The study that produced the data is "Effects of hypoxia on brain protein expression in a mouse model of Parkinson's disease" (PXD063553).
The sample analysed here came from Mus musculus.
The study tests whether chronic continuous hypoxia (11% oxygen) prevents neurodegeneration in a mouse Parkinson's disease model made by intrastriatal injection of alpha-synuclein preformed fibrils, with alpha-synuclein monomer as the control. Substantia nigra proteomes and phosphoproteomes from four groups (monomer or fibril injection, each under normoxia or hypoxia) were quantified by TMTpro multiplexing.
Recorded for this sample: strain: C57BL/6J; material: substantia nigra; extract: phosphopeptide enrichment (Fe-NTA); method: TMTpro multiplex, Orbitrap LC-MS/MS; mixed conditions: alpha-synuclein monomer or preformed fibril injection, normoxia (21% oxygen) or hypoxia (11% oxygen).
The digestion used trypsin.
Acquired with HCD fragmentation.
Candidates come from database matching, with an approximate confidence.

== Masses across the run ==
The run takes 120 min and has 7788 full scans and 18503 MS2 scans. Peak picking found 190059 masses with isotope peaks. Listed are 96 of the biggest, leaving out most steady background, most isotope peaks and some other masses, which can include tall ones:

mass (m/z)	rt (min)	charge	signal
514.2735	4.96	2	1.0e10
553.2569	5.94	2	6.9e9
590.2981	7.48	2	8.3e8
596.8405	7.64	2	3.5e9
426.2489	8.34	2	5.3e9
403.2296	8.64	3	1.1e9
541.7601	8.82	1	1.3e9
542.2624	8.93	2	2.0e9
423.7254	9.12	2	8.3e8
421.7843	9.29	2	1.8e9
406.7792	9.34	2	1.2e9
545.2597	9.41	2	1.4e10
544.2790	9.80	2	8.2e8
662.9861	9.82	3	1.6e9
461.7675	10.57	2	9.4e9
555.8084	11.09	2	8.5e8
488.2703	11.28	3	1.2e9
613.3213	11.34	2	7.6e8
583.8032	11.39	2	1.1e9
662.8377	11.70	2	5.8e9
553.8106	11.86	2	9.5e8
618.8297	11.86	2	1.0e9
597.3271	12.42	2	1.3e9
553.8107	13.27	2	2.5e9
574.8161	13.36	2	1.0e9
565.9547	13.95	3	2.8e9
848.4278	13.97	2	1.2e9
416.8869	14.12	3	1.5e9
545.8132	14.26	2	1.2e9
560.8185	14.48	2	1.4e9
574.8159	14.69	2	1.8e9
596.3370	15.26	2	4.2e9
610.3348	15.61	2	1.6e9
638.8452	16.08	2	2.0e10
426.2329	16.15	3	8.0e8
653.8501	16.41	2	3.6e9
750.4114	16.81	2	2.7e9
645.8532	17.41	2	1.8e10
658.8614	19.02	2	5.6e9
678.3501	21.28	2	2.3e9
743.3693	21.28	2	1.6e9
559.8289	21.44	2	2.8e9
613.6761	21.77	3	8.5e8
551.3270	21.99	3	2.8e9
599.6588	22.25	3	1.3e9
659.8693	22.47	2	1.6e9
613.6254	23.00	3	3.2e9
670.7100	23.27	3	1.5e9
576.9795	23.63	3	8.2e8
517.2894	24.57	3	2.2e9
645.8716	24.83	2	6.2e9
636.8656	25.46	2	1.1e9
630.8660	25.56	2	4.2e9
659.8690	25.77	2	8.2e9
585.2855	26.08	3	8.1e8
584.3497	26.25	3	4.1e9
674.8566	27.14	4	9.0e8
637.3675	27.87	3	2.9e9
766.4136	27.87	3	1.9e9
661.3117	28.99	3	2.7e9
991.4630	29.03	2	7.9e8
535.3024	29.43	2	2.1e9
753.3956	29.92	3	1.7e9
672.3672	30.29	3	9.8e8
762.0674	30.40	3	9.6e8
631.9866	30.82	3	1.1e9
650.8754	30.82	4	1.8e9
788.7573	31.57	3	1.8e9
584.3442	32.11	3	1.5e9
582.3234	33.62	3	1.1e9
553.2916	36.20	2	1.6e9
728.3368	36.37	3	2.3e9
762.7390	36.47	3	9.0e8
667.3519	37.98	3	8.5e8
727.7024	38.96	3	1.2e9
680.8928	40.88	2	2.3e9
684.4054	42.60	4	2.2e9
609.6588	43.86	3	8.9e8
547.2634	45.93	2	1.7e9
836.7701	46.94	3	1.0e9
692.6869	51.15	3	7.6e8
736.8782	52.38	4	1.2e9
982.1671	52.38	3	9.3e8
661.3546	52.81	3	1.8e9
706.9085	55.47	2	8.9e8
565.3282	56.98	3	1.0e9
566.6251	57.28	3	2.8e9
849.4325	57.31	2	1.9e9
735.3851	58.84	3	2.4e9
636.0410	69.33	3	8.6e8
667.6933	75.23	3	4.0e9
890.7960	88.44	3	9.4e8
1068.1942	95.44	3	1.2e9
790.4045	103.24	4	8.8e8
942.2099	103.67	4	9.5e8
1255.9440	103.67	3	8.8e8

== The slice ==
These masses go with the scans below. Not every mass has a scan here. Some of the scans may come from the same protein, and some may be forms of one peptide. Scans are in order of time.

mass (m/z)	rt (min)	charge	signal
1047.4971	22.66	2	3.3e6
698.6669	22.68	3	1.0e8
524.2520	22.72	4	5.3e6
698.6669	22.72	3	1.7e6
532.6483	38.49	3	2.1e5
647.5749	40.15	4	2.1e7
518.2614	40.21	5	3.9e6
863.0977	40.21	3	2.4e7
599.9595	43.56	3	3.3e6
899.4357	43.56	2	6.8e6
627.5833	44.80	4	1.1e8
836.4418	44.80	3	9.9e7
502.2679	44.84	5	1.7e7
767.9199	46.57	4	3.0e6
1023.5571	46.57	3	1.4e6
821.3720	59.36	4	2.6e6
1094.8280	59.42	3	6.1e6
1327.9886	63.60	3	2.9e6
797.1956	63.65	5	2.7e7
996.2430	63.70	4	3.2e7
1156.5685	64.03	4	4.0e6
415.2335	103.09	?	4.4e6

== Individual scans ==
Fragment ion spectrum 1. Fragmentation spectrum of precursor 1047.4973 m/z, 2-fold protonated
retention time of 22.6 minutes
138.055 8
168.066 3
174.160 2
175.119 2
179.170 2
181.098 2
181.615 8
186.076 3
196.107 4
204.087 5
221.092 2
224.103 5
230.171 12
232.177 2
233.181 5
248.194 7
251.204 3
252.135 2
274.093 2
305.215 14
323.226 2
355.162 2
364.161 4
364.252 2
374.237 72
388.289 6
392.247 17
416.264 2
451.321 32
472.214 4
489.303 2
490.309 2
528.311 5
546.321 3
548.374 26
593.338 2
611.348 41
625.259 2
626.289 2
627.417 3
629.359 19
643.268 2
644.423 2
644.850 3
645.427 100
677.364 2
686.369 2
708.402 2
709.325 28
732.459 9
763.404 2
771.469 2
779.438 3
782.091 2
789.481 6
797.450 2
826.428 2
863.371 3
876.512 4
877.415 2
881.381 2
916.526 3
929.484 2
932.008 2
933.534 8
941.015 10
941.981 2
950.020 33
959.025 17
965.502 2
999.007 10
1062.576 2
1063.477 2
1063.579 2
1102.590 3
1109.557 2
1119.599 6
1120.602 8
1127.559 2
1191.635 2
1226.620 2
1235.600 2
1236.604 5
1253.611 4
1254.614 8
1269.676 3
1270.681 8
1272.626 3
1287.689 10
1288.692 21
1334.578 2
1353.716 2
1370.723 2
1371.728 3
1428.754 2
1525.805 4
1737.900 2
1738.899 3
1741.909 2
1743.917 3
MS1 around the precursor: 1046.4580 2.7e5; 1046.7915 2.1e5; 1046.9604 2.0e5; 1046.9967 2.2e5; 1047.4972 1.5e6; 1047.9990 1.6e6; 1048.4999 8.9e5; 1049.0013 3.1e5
Candidate sequences:
1. [TMTpro]-S[Phospho]PGT[Phospho]PAGEGSGSPPK[TMTpro] [firm, 99%]
Ion assignments: 305.215 intact tag, 355.162 int(PAGE), 451.321 y1, 472.214 b1, 528.311 b3-H3PO4, 548.374 y2, 626.289 b3, 627.417 y3-H2O, 645.427 y3, 709.325 b4-H3PO4, 732.459 y4, 771.469 y5-H2O, 789.481 y5, 876.512 y6, 877.415 b6-H3PO4, 933.534 y7, 1062.576 y8, 1063.477 b8-H3PO4, 1063.579 y8 M+1, 1119.599 y9, 1269.676 y11-H2O, 1287.689 y11, 1370.723 y12-H3PO4

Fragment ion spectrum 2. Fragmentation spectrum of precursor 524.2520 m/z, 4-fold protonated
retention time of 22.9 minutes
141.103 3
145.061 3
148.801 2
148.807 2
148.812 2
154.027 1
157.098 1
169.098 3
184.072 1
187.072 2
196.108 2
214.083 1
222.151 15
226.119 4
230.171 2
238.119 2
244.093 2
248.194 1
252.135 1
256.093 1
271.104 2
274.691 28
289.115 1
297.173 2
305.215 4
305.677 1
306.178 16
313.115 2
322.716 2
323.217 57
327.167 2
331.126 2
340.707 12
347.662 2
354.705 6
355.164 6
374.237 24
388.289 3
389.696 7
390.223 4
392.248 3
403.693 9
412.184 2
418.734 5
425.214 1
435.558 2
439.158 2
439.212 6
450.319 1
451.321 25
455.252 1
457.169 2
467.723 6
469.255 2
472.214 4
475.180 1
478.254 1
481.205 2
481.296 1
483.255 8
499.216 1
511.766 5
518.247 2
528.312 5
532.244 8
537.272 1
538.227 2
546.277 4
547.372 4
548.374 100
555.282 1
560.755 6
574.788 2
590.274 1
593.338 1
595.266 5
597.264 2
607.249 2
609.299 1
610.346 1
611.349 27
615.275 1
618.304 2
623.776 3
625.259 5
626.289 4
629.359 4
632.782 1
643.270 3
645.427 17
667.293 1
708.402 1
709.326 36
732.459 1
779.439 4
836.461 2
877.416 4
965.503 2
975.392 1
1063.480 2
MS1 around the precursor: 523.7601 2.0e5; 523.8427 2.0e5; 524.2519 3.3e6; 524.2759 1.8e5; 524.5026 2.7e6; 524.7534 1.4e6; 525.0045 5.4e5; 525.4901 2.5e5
The same neutral mass as scan 1, in a different charge state and at about the same time. Shared peaks include that scan's b1, b3, y1, y2, y3 and y4.
Candidate sequences:
1. [TMTpro]-S[Phospho]PGT[Phospho]PAGEGSGSPPK[TMTpro] [firm, 99%]
Ion assignments: 141.103 int(PA-CO), 145.061 int(GS), 169.098 int(PA), 187.072 int(GE), 226.119 int(PAG), 244.093 int(GEG), 274.691 y2²⁺, 289.115 int(GSGS), 305.215 intact tag, 323.217 y3²⁺, 331.126 int(GEGS), 355.164 int(PAGE), 412.184 int(PAGEG), 451.321 y1, 472.214 b1, 499.216 int(PAGEGS), 528.312 b3-H3PO4, 548.374 y2, 626.289 b3, 645.427 y3, 709.326 b4-H3PO4, 732.459 y4, 877.416 b6-H3PO4, 975.392 b6, 1063.480 b8-H3PO4

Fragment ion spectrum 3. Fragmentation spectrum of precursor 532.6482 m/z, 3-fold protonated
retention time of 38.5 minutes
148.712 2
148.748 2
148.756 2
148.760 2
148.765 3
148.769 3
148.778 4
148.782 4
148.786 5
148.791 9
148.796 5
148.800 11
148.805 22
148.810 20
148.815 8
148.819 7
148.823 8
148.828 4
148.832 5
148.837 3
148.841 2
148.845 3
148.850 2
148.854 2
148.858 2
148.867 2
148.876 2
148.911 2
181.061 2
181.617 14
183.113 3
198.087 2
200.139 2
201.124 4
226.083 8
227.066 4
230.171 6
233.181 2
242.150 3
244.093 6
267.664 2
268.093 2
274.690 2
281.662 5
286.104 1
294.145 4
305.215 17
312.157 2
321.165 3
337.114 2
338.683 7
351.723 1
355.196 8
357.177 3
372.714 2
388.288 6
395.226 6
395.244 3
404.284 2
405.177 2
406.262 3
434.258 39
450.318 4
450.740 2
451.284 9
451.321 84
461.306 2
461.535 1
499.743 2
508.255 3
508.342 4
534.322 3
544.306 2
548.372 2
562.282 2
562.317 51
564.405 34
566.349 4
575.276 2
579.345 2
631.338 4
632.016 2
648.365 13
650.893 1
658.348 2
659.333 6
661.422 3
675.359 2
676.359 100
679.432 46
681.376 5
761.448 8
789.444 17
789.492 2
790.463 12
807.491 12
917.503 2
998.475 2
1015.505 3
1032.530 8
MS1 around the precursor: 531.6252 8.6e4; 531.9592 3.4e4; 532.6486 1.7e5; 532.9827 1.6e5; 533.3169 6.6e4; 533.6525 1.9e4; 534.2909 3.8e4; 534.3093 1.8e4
Candidate sequences:
1. [TMTpro]-EQNLQDIK[TMTpro] [firm, 99%]
Ion assignments: 242.150 int(LQ), 244.093 int(QD), 305.215 intact tag, 357.177 int(LQD), 395.244 y4-H2O²⁺, 406.262 a1, 434.258 b1, 451.321 y1, 534.322 a2, 544.306 b2-H2O, 562.317 b2, 564.405 y2, 648.365 a3, 658.348 b3-H2O, 659.333 b3-NH3, 661.422 y3-H2O, 676.359 b3, 679.432 y3, 761.448 a4, 789.444 b4, 790.463 y4-NH3, 807.491 y4, 917.503 b5, 1015.505 b6-NH3, 1032.530 b6

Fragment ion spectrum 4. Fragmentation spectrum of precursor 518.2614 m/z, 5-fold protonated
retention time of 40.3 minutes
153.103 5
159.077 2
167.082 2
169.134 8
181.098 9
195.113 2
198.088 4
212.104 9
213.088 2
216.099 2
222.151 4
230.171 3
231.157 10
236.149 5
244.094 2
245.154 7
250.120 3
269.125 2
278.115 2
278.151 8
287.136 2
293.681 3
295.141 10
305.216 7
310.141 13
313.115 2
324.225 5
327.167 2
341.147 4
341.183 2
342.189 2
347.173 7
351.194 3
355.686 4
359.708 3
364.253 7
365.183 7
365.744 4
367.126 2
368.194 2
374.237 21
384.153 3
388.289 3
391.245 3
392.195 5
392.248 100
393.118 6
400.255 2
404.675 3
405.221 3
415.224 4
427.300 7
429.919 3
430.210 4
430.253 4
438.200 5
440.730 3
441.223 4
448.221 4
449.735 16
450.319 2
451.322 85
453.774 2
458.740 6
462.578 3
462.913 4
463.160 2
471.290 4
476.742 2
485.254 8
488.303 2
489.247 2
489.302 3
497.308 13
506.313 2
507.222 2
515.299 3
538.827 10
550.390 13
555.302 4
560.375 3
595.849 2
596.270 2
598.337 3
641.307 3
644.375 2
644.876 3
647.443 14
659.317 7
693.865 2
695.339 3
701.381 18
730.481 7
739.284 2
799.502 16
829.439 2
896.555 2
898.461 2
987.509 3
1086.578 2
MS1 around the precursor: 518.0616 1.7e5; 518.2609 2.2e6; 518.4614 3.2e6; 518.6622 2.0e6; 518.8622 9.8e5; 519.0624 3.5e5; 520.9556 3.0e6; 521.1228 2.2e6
Candidate sequences:
1. [TMTpro]-SPPDQSAVPNT[Phospho]PPST[Phospho]PVK[TMTpro] [good, 90%]
2. [TMTpro]-SPPDQS[Phospho]AVPNTPPST[Phospho]PVK[TMTpro] [speculative, 5%]
Too few site-determining ions to place the modification firmly.
Ion assignments under the best match: 159.077 int(SA), 195.113 int(PP), 198.088 int(QS-H2O), 212.104 int(PN), 213.088 int(PD), 216.099 int(QS), 244.094 int(DQ), 269.125 int(QSA-H2O), 287.136 int(QSA), 305.216 intact tag, 310.141 int(PPD), 324.225 y3²⁺, 341.147 int(PDQ), 364.253 a1, 365.744 y4-H3PO4²⁺, 392.248 b1, 393.118 int(PNT[Phospho]), 438.200 int(PPDQ), 449.735 y5-NH3²⁺, 451.322 y1, 463.160 int(T[Phospho]PPS), 471.290 b2-H2O, 489.302 b2, 506.313 y7-H3PO4²⁺, 550.390 y2, 555.302 y7²⁺, 596.270 int(PPDQSA), 647.443 y3, 701.381 b4, 730.481 y4-H3PO4, 829.439 b5, 898.461 b6-H2O, 987.509 b7, 1086.578 b8

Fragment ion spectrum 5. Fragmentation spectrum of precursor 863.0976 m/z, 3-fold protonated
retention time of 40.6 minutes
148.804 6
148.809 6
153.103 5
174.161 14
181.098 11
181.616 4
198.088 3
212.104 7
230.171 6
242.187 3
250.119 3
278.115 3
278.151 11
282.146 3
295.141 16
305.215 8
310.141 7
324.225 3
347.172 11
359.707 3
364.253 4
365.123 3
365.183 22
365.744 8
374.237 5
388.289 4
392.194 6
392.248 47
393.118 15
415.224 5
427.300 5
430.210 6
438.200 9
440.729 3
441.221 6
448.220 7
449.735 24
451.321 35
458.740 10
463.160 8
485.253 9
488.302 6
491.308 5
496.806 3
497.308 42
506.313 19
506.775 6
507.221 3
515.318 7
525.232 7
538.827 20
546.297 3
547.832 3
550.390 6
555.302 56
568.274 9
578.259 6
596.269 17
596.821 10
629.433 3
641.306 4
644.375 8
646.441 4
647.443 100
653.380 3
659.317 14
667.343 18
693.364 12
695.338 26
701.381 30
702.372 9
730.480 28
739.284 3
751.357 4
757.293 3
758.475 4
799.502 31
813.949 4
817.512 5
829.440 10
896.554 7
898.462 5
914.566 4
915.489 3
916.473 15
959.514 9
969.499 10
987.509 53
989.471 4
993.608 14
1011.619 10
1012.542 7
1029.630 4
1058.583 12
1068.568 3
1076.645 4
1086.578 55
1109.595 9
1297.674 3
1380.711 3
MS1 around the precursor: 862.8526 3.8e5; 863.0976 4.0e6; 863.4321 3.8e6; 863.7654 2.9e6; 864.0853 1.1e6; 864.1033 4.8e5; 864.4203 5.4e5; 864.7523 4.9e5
The same neutral mass as scan 4, at another charge and at about the same time. Shared peaks include that scan's b5, b7, b8, y1, y2, y3, y3²⁺ and y7²⁺.
Candidate sequences:
1. [TMTpro]-SPPDQSAVPNT[Phospho]PPST[Phospho]PVK[TMTpro] [firm, 98%]
Ion assignments: 212.104 int(PN), 282.146 int(PPS), 305.215 intact tag, 310.141 int(PPD), 324.225 y3²⁺, 364.253 a1, 365.744 y4-H3PO4²⁺, 392.248 b1, 393.118 int(PNT[Phospho]), 438.200 int(PPDQ), 449.735 y5-NH3²⁺, 451.321 y1, 463.160 int(T[Phospho]PPS), 506.313 y7-H3PO4²⁺, 506.775 y6²⁺, 525.232 int(PPDQS), 546.297 y7-H2O²⁺, 550.390 y2, 555.302 y7²⁺, 596.269 int(PPDQSA), 596.821 y8-H3PO4²⁺, 629.433 y3-H2O, 647.443 y3, 701.381 b4, 702.372 y10-H3PO4²⁺, 730.480 y4-H3PO4, 751.357 y10²⁺, 817.512 y5-H3PO4, 829.440 b5, 898.462 b6-H2O, 914.566 y6-H3PO4, 915.489 y5, 916.473 b6, 959.514 a7, 969.499 b7-H2O, 987.509 b7, 1011.619 y7-H3PO4, 1012.542 y6, 1058.583 a8, 1068.568 b8-H2O, 1086.578 b8, 1109.595 y7, 1297.674 b10, 1380.711 b11-H3PO4

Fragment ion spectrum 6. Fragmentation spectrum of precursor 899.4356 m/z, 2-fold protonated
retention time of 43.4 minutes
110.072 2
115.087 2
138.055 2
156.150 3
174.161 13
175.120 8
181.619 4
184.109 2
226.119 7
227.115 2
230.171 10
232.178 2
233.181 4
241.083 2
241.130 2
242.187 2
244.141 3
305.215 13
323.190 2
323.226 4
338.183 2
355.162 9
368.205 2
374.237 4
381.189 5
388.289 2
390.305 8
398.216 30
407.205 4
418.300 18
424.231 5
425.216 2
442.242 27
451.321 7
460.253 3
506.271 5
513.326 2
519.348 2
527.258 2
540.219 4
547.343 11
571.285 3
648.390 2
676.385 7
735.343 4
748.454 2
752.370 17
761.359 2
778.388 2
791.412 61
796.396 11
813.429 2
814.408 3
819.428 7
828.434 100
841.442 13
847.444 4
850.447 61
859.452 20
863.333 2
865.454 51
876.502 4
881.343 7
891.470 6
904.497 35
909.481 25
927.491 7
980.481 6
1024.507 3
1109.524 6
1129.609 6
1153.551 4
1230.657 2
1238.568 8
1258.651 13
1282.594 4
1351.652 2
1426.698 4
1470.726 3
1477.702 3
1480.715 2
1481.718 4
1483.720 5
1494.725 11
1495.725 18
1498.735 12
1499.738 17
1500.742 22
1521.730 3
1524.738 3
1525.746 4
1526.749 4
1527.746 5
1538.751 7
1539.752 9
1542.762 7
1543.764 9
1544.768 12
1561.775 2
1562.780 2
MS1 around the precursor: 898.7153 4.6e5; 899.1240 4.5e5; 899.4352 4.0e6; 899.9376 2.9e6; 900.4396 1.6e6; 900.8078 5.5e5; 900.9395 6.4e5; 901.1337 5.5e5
Candidate sequences:
1. [TMTpro]-LEEDLPQEPTS[Phospho]R [good, 90%]
2. [TMTpro]-LEEDLPQEPT[Phospho]SR [speculative, 10%]
Too few site-determining ions to place the modification firmly.
Ion assignments under the best match: 175.120 y1, 244.141 y2-H3PO4, 305.215 intact tag, 355.162 int(PQE), 390.305 a1, 418.300 b1, 442.242 y4-H3PO4, 519.348 a2, 540.219 y4, 547.343 b2, 571.285 y5-H3PO4, 648.390 a3, 676.385 b3, 791.412 b4, 796.396 y7-H3PO4, 850.447 parent-H3PO4²⁺, 876.502 a5, 904.497 b5, 909.481 y8-H3PO4, 1024.507 y9-H3PO4, 1129.609 b7, 1153.551 y10-H3PO4, 1230.657 a8, 1258.651 b8, 1282.594 y11-H3PO4

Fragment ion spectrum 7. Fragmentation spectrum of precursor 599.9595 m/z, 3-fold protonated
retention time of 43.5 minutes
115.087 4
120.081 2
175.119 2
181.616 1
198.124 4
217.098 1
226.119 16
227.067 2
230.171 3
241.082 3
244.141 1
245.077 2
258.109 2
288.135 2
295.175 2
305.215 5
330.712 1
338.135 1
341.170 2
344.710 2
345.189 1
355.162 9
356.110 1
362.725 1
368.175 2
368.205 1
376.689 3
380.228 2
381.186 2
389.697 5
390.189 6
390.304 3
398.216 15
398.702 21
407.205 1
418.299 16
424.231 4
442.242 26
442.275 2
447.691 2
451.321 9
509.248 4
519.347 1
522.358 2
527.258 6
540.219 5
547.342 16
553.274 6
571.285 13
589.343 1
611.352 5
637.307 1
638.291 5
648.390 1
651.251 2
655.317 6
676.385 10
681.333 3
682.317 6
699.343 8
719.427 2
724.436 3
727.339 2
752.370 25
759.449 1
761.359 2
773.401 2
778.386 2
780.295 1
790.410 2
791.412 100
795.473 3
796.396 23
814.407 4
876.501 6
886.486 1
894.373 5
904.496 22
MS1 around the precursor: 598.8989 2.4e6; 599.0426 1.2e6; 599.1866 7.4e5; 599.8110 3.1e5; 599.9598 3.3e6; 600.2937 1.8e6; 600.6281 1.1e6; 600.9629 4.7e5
The same neutral mass as scan 6, at another charge and at about the same time. Shared peaks include scan 6's b1, b2, b3, b4, b5, y1 and y4.
Candidate sequences:
1. [TMTpro]-LEEDLPQEPTS[Phospho]R [good, 90%]
2. [TMTpro]-LEEDLPQEPT[Phospho]SR [speculative, 10%]
Too few site-determining ions to place the modification firmly.
Ion assignments under the best match: 175.119 y1, 198.124 int(PQ-CO), 226.119 int(PQ), 227.067 int(ED-H2O), 244.141 y2-H3PO4, 245.077 int(ED), 258.109 int(QE), 305.215 intact tag, 345.189 y3-H3PO4, 355.162 int(PQE), 390.304 a1, 398.702 y7-H3PO4²⁺, 418.299 b1, 442.242 y4-H3PO4, 447.691 y7²⁺, 519.347 a2, 540.219 y4, 547.342 b2, 571.285 y5-H3PO4, 648.390 a3, 651.251 y5-H2O, 676.385 b3, 699.343 y6-H3PO4, 773.401 b4-H2O, 780.295 y6-NH3, 791.412 b4, 796.396 y7-H3PO4, 876.501 a5, 886.486 b5-H2O, 894.373 y7, 904.496 b5

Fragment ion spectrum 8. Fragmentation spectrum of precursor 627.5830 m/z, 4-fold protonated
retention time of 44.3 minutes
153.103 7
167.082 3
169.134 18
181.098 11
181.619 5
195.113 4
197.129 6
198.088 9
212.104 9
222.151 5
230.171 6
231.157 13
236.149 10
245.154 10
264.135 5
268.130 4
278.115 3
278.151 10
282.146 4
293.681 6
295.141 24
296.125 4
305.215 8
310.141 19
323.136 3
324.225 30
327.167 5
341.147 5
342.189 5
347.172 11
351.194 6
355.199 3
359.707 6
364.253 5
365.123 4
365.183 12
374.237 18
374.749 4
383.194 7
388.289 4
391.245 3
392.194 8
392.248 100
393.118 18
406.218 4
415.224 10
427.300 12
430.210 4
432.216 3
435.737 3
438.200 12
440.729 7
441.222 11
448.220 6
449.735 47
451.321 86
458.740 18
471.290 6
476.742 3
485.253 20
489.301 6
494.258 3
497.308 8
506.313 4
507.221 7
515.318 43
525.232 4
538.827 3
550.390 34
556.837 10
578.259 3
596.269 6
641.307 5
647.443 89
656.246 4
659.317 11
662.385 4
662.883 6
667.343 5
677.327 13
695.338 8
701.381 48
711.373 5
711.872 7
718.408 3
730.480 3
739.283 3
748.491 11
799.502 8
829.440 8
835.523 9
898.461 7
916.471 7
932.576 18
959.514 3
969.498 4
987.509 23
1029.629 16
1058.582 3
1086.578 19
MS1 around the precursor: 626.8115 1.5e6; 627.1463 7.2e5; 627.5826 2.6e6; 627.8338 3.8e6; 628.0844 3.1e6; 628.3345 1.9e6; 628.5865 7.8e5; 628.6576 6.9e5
Against scan 4, the neutral mass is about 79.97 Da lighter. Recurring here: that scan's b4, b5, b7, b8, y1, y2, y3 and y3²⁺. Moved by the same mass, divided by the ion's charge: that scan's y7²⁺ to 515.318.
Candidate sequences:
1. [TMTpro]-SPPDQSAVPNT[Phospho]PPSTPVK[TMTpro] [firm, 99%]
Ion assignments: 169.134 int(VP-CO), 195.113 int(PP), 197.129 int(VP), 212.104 int(PN), 264.135 int(PPS-H2O), 282.146 int(PPS), 305.215 intact tag, 310.141 int(PPD), 324.225 y3²⁺, 341.147 int(PDQ), 355.199 int(SAVP), 364.253 a1, 374.749 y4²⁺, 383.194 int(PPST), 392.248 b1, 393.118 int(PNT[Phospho]), 438.200 int(PPDQ), 451.321 y1, 471.290 b2-H2O, 489.301 b2, 506.313 y7-H2O²⁺, 515.318 y7²⁺, 525.232 int(PPDQS), 550.390 y2, 556.837 y8-H3PO4²⁺, 596.269 int(PPDQSA), 647.443 y3, 662.385 y10-H3PO4²⁺, 662.883 y10-H3PO4²⁺ M+1, 701.381 b4, 711.373 y10²⁺, 711.872 y10²⁺ M+1, 730.480 y4-H2O, 748.491 y4, 829.440 b5, 835.523 y5, 898.461 b6-H2O, 916.471 b6, 932.576 y6, 959.514 a7, 969.498 b7-H2O, 987.509 b7, 1029.629 y7, 1058.582 a8, 1086.578 b8

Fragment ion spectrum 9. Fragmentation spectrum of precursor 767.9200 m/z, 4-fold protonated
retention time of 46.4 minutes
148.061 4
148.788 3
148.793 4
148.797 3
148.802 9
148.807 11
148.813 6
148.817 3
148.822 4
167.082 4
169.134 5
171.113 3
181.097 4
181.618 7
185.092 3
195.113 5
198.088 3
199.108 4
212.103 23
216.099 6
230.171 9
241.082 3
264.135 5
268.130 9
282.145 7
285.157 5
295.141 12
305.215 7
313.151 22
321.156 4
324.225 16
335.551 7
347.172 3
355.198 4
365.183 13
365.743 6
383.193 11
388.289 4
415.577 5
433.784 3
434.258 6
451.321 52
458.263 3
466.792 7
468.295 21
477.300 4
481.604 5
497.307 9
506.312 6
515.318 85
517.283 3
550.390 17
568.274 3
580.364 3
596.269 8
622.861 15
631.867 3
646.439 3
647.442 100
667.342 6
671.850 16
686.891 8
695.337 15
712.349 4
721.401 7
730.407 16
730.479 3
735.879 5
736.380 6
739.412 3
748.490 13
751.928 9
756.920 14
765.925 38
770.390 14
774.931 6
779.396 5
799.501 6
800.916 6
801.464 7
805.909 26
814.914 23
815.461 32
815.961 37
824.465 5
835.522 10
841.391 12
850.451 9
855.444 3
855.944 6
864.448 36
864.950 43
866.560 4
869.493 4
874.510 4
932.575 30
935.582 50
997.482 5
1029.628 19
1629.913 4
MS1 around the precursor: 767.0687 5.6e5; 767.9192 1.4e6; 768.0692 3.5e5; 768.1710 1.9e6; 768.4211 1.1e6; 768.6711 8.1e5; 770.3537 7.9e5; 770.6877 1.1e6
Relative to scan 5, this peptide measures about 481.38 Da heavier. Recurring here: scan 5's y1, y2, y3 and y3²⁺.
Candidate sequences:
1. [TMTpro]-EK[TMTpro]S[Phospho]PPDQSAVPNTPPSTPVK[TMTpro] [firm, 99%]
Ion assignments: 167.082 int(PS-H2O), 171.113 int(AV), 181.097 int(TP-H2O), 185.092 int(PS), 195.113 int(PP), 198.088 int(QS-H2O), 199.108 int(TP), 212.103 int(PN), 216.099 int(QS), 264.135 int(PPS-H2O), 282.145 int(PPS), 295.141 int(PNT-H2O), 305.215 intact tag, 313.151 int(PNT), 324.225 y3²⁺, 355.198 int(SAVP), 365.743 y4-H2O²⁺, 383.193 int(TPPS), 433.784 b2²⁺, 434.258 b1, 451.321 y1, 466.792 y6²⁺, 468.295 b3-H3PO4²⁺, 506.312 y7-H2O²⁺, 515.318 y7²⁺, 517.283 b3²⁺, 550.390 y2, 596.269 int(PPDQSA), 622.861 y9²⁺, 647.442 y3, 671.850 b6²⁺, 686.891 b7-H3PO4²⁺, 730.407 b8-H3PO4²⁺, 730.479 y4-H2O, 735.879 b7²⁺, 736.380 b7²⁺ M+1, 748.490 y4, 765.925 b9-H3PO4²⁺, 770.390 b8-H2O²⁺, 779.396 b8²⁺, 805.909 b9-H2O²⁺, 814.914 b9²⁺, 815.461 b10-H3PO4²⁺, 815.961 b10-H3PO4²⁺ M+1, 835.522 y5, 855.444 b10-H2O²⁺, 855.944 b10-H2O²⁺ M+1, 864.448 b10²⁺, 864.950 b10²⁺ M+1, 866.560 b2, 932.575 y6, 935.582 b3-H3PO4, 1029.628 y7, 1629.913 b10-H3PO4

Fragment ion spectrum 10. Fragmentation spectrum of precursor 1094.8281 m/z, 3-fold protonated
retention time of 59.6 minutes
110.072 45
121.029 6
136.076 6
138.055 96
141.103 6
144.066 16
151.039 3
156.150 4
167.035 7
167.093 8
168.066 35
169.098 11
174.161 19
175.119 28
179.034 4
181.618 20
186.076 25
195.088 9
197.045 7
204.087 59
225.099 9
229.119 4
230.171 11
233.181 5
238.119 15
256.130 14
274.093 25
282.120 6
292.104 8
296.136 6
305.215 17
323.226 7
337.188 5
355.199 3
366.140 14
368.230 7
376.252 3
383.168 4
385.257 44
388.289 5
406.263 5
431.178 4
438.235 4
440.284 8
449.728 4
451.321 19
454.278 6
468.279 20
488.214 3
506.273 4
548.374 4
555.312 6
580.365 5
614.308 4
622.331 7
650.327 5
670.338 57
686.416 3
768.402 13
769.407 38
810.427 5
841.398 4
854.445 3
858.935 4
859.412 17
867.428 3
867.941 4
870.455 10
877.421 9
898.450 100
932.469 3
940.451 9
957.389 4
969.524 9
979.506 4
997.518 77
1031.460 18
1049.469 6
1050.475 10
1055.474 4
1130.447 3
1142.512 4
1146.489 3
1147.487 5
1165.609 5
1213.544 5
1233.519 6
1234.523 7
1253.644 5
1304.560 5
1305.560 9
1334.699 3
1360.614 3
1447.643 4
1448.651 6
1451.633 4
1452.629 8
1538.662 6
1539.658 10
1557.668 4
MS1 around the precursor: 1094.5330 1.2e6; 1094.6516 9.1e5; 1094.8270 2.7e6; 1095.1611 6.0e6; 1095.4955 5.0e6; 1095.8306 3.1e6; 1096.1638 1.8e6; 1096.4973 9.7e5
Candidate sequences:
1. [TMTpro]-YSDVEVPASVTGHSFASDGDSGTC[Carbamidomethyl]S[Phospho]PLR [firm, 98%]
Ion assignments: 110.072 H immonium, 136.076 Y immonium, 141.103 int(PA-CO), 167.093 int(GH-CO), 169.098 int(PA), 175.119 y1, 195.088 int(GH), 225.099 int(HS), 229.119 int(VE), 238.119 int(PAS-H2O), 256.130 int(PAS), 282.120 int(GHS), 296.136 int(TGH), 305.215 intact tag, 355.199 int(VPAS), 368.230 y3-NH3, 383.168 int(TGHS), 385.257 y3, 431.178 int(SDVE), 440.284 a1, 454.278 y4-H3PO4, 468.279 b1, 555.312 b2, 614.308 y5-H3PO4, 670.338 b3, 769.407 b4, 859.412 y8-H3PO4, 870.455 a5, 898.450 b5, 957.389 y8, 969.524 a6, 979.506 b6-H2O, 997.518 b6, 1031.460 y10-H3PO4, 1146.489 y11-H3PO4, 1165.609 b8, 1233.519 y12-H3PO4, 1234.523 y12-H3PO4 M+1, 1304.560 y13-H3PO4, 1451.633 y14-H3PO4, 1538.662 y15-H3PO4, 1539.658 y15-H3PO4 M+1

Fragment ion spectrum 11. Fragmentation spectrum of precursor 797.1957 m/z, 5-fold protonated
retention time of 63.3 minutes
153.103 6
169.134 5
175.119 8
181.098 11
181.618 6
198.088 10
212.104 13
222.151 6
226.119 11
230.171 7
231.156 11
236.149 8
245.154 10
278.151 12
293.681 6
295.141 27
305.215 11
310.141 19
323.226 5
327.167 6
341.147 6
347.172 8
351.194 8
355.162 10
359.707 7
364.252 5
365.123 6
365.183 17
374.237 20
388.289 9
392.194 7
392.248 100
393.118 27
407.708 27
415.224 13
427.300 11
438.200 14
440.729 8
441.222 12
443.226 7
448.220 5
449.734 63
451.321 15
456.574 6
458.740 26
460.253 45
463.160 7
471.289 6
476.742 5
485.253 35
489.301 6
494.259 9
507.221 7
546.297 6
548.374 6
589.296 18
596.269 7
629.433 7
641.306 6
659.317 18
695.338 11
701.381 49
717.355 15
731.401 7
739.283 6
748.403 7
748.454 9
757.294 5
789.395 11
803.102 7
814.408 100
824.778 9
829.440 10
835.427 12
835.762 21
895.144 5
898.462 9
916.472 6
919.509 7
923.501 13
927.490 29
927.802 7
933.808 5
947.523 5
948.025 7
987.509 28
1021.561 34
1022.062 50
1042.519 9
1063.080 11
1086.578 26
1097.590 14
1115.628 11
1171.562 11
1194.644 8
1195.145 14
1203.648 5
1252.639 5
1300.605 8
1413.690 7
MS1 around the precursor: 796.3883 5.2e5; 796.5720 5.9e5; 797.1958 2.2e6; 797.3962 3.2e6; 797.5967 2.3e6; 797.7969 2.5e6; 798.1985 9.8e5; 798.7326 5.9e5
Against scan 5, the neutral mass is about 1394.67 Da heavier. Shared peaks include that scan's b1, b4, b5, b6, b7 and b8. Moved by the same mass, divided by the ion's charge: that scan's y3²⁺ to 1021.561 (y15²⁺ here), y7²⁺ to 1252.639 (y19²⁺ here).
Candidate sequences:
1. [TMTpro]-SPPDQSAVPNT[Phospho]PPST[Phospho]PVK[TMTpro]LEEDLPQEPTSR [good, 85%]
2. [TMTpro]-SPPDQSAVPNT[Phospho]PPS[Phospho]TPVK[TMTpro]LEEDLPQEPTSR [speculative, 10%]
3. [TMTpro]-SPPDQSAVPNTPPS[Phospho]T[Phospho]PVK[TMTpro]LEEDLPQEPTSR [speculative, 5%]
Too few site-determining ions to place the modification firmly.
Ion assignments under the best match: 175.119 y1, 212.104 int(PN), 226.119 int(PQ), 305.215 intact tag, 310.141 int(PPD), 341.147 int(PDQ), 355.162 int(PQE), 364.252 a1, 392.248 b1, 393.118 int(PNT[Phospho]), 407.708 y7²⁺, 438.200 int(PPDQ), 443.226 y4-NH3, 460.253 y4, 463.160 int(T[Phospho]PPS), 471.289 b2-H2O, 489.301 b2, 589.296 y5, 596.269 int(PPDQSA), 629.433 int(PVK[TMTpro]), 701.381 b4, 717.355 y6, 814.408 y7, 829.440 b5, 835.427 y19³⁺, 835.762 y19³⁺ M+1, 898.462 b6-H2O, 916.472 b6, 923.501 y13²⁺, 927.490 y8, 987.509 b7, 1021.561 y15²⁺, 1022.062 y15²⁺ M+1, 1042.519 y9, 1063.080 y16-H3PO4²⁺, 1086.578 b8, 1171.562 y10, 1203.648 y19-H3PO4²⁺, 1252.639 y19²⁺, 1300.605 y11, 1413.690 y12

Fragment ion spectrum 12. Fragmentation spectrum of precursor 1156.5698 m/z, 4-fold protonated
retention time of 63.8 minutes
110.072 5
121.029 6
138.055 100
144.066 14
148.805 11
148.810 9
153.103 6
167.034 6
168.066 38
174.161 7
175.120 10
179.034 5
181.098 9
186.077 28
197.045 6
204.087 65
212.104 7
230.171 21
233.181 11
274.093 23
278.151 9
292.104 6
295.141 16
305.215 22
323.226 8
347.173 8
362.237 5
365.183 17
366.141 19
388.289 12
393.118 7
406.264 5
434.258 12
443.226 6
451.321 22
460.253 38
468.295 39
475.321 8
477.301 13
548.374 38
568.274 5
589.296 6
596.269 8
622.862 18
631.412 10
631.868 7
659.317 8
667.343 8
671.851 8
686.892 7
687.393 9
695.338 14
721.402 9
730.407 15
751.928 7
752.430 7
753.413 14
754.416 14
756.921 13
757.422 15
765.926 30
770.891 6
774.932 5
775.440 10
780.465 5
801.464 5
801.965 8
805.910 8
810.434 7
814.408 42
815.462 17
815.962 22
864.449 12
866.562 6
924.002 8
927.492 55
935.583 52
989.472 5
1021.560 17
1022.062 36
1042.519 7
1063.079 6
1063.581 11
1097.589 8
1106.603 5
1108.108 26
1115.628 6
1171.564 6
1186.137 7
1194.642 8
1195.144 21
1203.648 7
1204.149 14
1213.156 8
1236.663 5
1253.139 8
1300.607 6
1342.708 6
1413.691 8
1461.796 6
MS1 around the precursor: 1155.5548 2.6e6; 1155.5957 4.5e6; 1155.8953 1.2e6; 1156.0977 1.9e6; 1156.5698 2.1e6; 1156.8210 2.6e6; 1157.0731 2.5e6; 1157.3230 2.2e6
Against scan 11, the neutral mass is about 641.31 Da heavier. The peaks in common include that scan's y5, y7, y8, y9, y10, y11, y12 and y15²⁺.
Candidate sequences:
1. [TMTpro]-EK[TMTpro]S[Phospho]PPDQSAVPNT[Phospho]PPST[Phospho]PVK[TMTpro]LEEDLPQEPTSR [good, 85%]
2. [TMTpro]-EK[TMTpro]S[Phospho]PPDQSAVPNT[Phospho]PPS[Phospho]TPVK[TMTpro]LEEDLPQEPTSR [speculative, 10%]
3. [TMTpro]-EK[TMTpro]S[Phospho]PPDQSAVPNTPPS[Phospho]T[Phospho]PVK[TMTpro]LEEDLPQEPTSR [speculative, 5%]
Too few site-determining ions to place the modification firmly.
Ion assignments under the best match: 175.120 y1, 305.215 intact tag, 393.118 int(PNT[Phospho]), 406.264 a1, 434.258 b1, 443.226 y4-NH3, 460.253 y4, 468.295 b3-H3PO4²⁺, 589.296 y5, 596.269 int(PPDQSA), 622.862 b6-H3PO4²⁺, 671.851 b6²⁺, 686.892 b7-H3PO4²⁺, 687.393 b7-H3PO4²⁺ M+1, 730.407 b8-H3PO4²⁺, 765.926 b9-H3PO4²⁺, 805.910 b9-H2O²⁺, 814.408 y7, 815.462 b10-H3PO4²⁺, 815.962 b10-H3PO4²⁺ M+1, 864.449 b10²⁺, 866.562 b2, 927.492 y8, 935.583 b3-H3PO4, 1021.560 y15²⁺, 1022.062 y15²⁺ M+1, 1042.519 y9, 1063.079 y16-H3PO4²⁺, 1063.581 y16-H3PO4²⁺ M+1, 1106.603 y17-H3PO4²⁺, 1171.564 y10, 1203.648 y19-H3PO4²⁺, 1204.149 y19-H3PO4²⁺ M+1, 1300.607 y11, 1413.691 y12

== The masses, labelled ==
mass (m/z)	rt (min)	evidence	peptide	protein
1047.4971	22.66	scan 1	[TMTpro]-S[Phospho]PGT[Phospho]PAGEGSGSPPK[TMTpro]	Add1
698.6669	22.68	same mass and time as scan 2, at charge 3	[TMTpro]-S[Phospho]PGT[Phospho]PAGEGSGSPPK[TMTpro]	Add1
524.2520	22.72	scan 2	[TMTpro]-S[Phospho]PGT[Phospho]PAGEGSGSPPK[TMTpro]	Add1
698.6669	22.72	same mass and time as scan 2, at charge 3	[TMTpro]-S[Phospho]PGT[Phospho]PAGEGSGSPPK[TMTpro]	Add1
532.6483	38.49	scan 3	[TMTpro]-EQNLQDIK[TMTpro]	Add1
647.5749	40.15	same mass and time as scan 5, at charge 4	[TMTpro]-SPPDQSAVPNT[Phospho]PPST[Phospho]PVK[TMTpro]	Add1
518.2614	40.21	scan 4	[TMTpro]-SPPDQSAVPNT[Phospho]PPST[Phospho]PVK[TMTpro] (site uncertain)	Add1
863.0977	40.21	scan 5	[TMTpro]-SPPDQSAVPNT[Phospho]PPST[Phospho]PVK[TMTpro]	Add1
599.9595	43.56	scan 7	[TMTpro]-LEEDLPQEPTS[Phospho]R (site uncertain)	Add1
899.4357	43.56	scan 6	[TMTpro]-LEEDLPQEPTS[Phospho]R (site uncertain)	Add1
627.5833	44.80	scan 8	[TMTpro]-SPPDQSAVPNT[Phospho]PPSTPVK[TMTpro]	Add1
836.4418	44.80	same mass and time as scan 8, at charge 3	[TMTpro]-SPPDQSAVPNT[Phospho]PPSTPVK[TMTpro]	Add1
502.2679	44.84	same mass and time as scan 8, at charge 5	[TMTpro]-SPPDQSAVPNT[Phospho]PPSTPVK[TMTpro]	Add1
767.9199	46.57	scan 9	[TMTpro]-EK[TMTpro]S[Phospho]PPDQSAVPNTPPSTPVK[TMTpro]	Add1
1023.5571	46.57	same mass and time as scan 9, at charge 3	[TMTpro]-EK[TMTpro]S[Phospho]PPDQSAVPNTPPSTPVK[TMTpro]	Add1
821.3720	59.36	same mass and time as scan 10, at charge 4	[TMTpro]-YSDVEVPASVTGHSFASDGDSGTC[Carbamidomethyl]S[Phospho]PLR	Add1
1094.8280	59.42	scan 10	[TMTpro]-YSDVEVPASVTGHSFASDGDSGTC[Carbamidomethyl]S[Phospho]PLR	Add1
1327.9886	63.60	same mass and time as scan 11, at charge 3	[TMTpro]-SPPDQSAVPNT[Phospho]PPST[Phospho]PVK[TMTpro]LEEDLPQEPTSR (site uncertain)	Add1
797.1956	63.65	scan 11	[TMTpro]-SPPDQSAVPNT[Phospho]PPST[Phospho]PVK[TMTpro]LEEDLPQEPTSR (site uncertain)	Add1
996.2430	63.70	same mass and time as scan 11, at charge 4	[TMTpro]-SPPDQSAVPNT[Phospho]PPST[Phospho]PVK[TMTpro]LEEDLPQEPTSR (site uncertain)	Add1
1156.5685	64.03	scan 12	[TMTpro]-EK[TMTpro]S[Phospho]PPDQSAVPNT[Phospho]PPST[Phospho]PVK[TMTpro]LEEDLPQEPTSR (site uncertain)	Add1
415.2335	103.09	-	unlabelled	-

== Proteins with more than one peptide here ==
- Scans 1, 2, 3, 4, 5, 6, 7, 8, 9, 10, 11 and 12: 8 peptides of Alpha-adducin (Add1, Q9QYC0). These scans cover residues 355-369, 407-434, 508-515 and 598-629 of its 735 residues.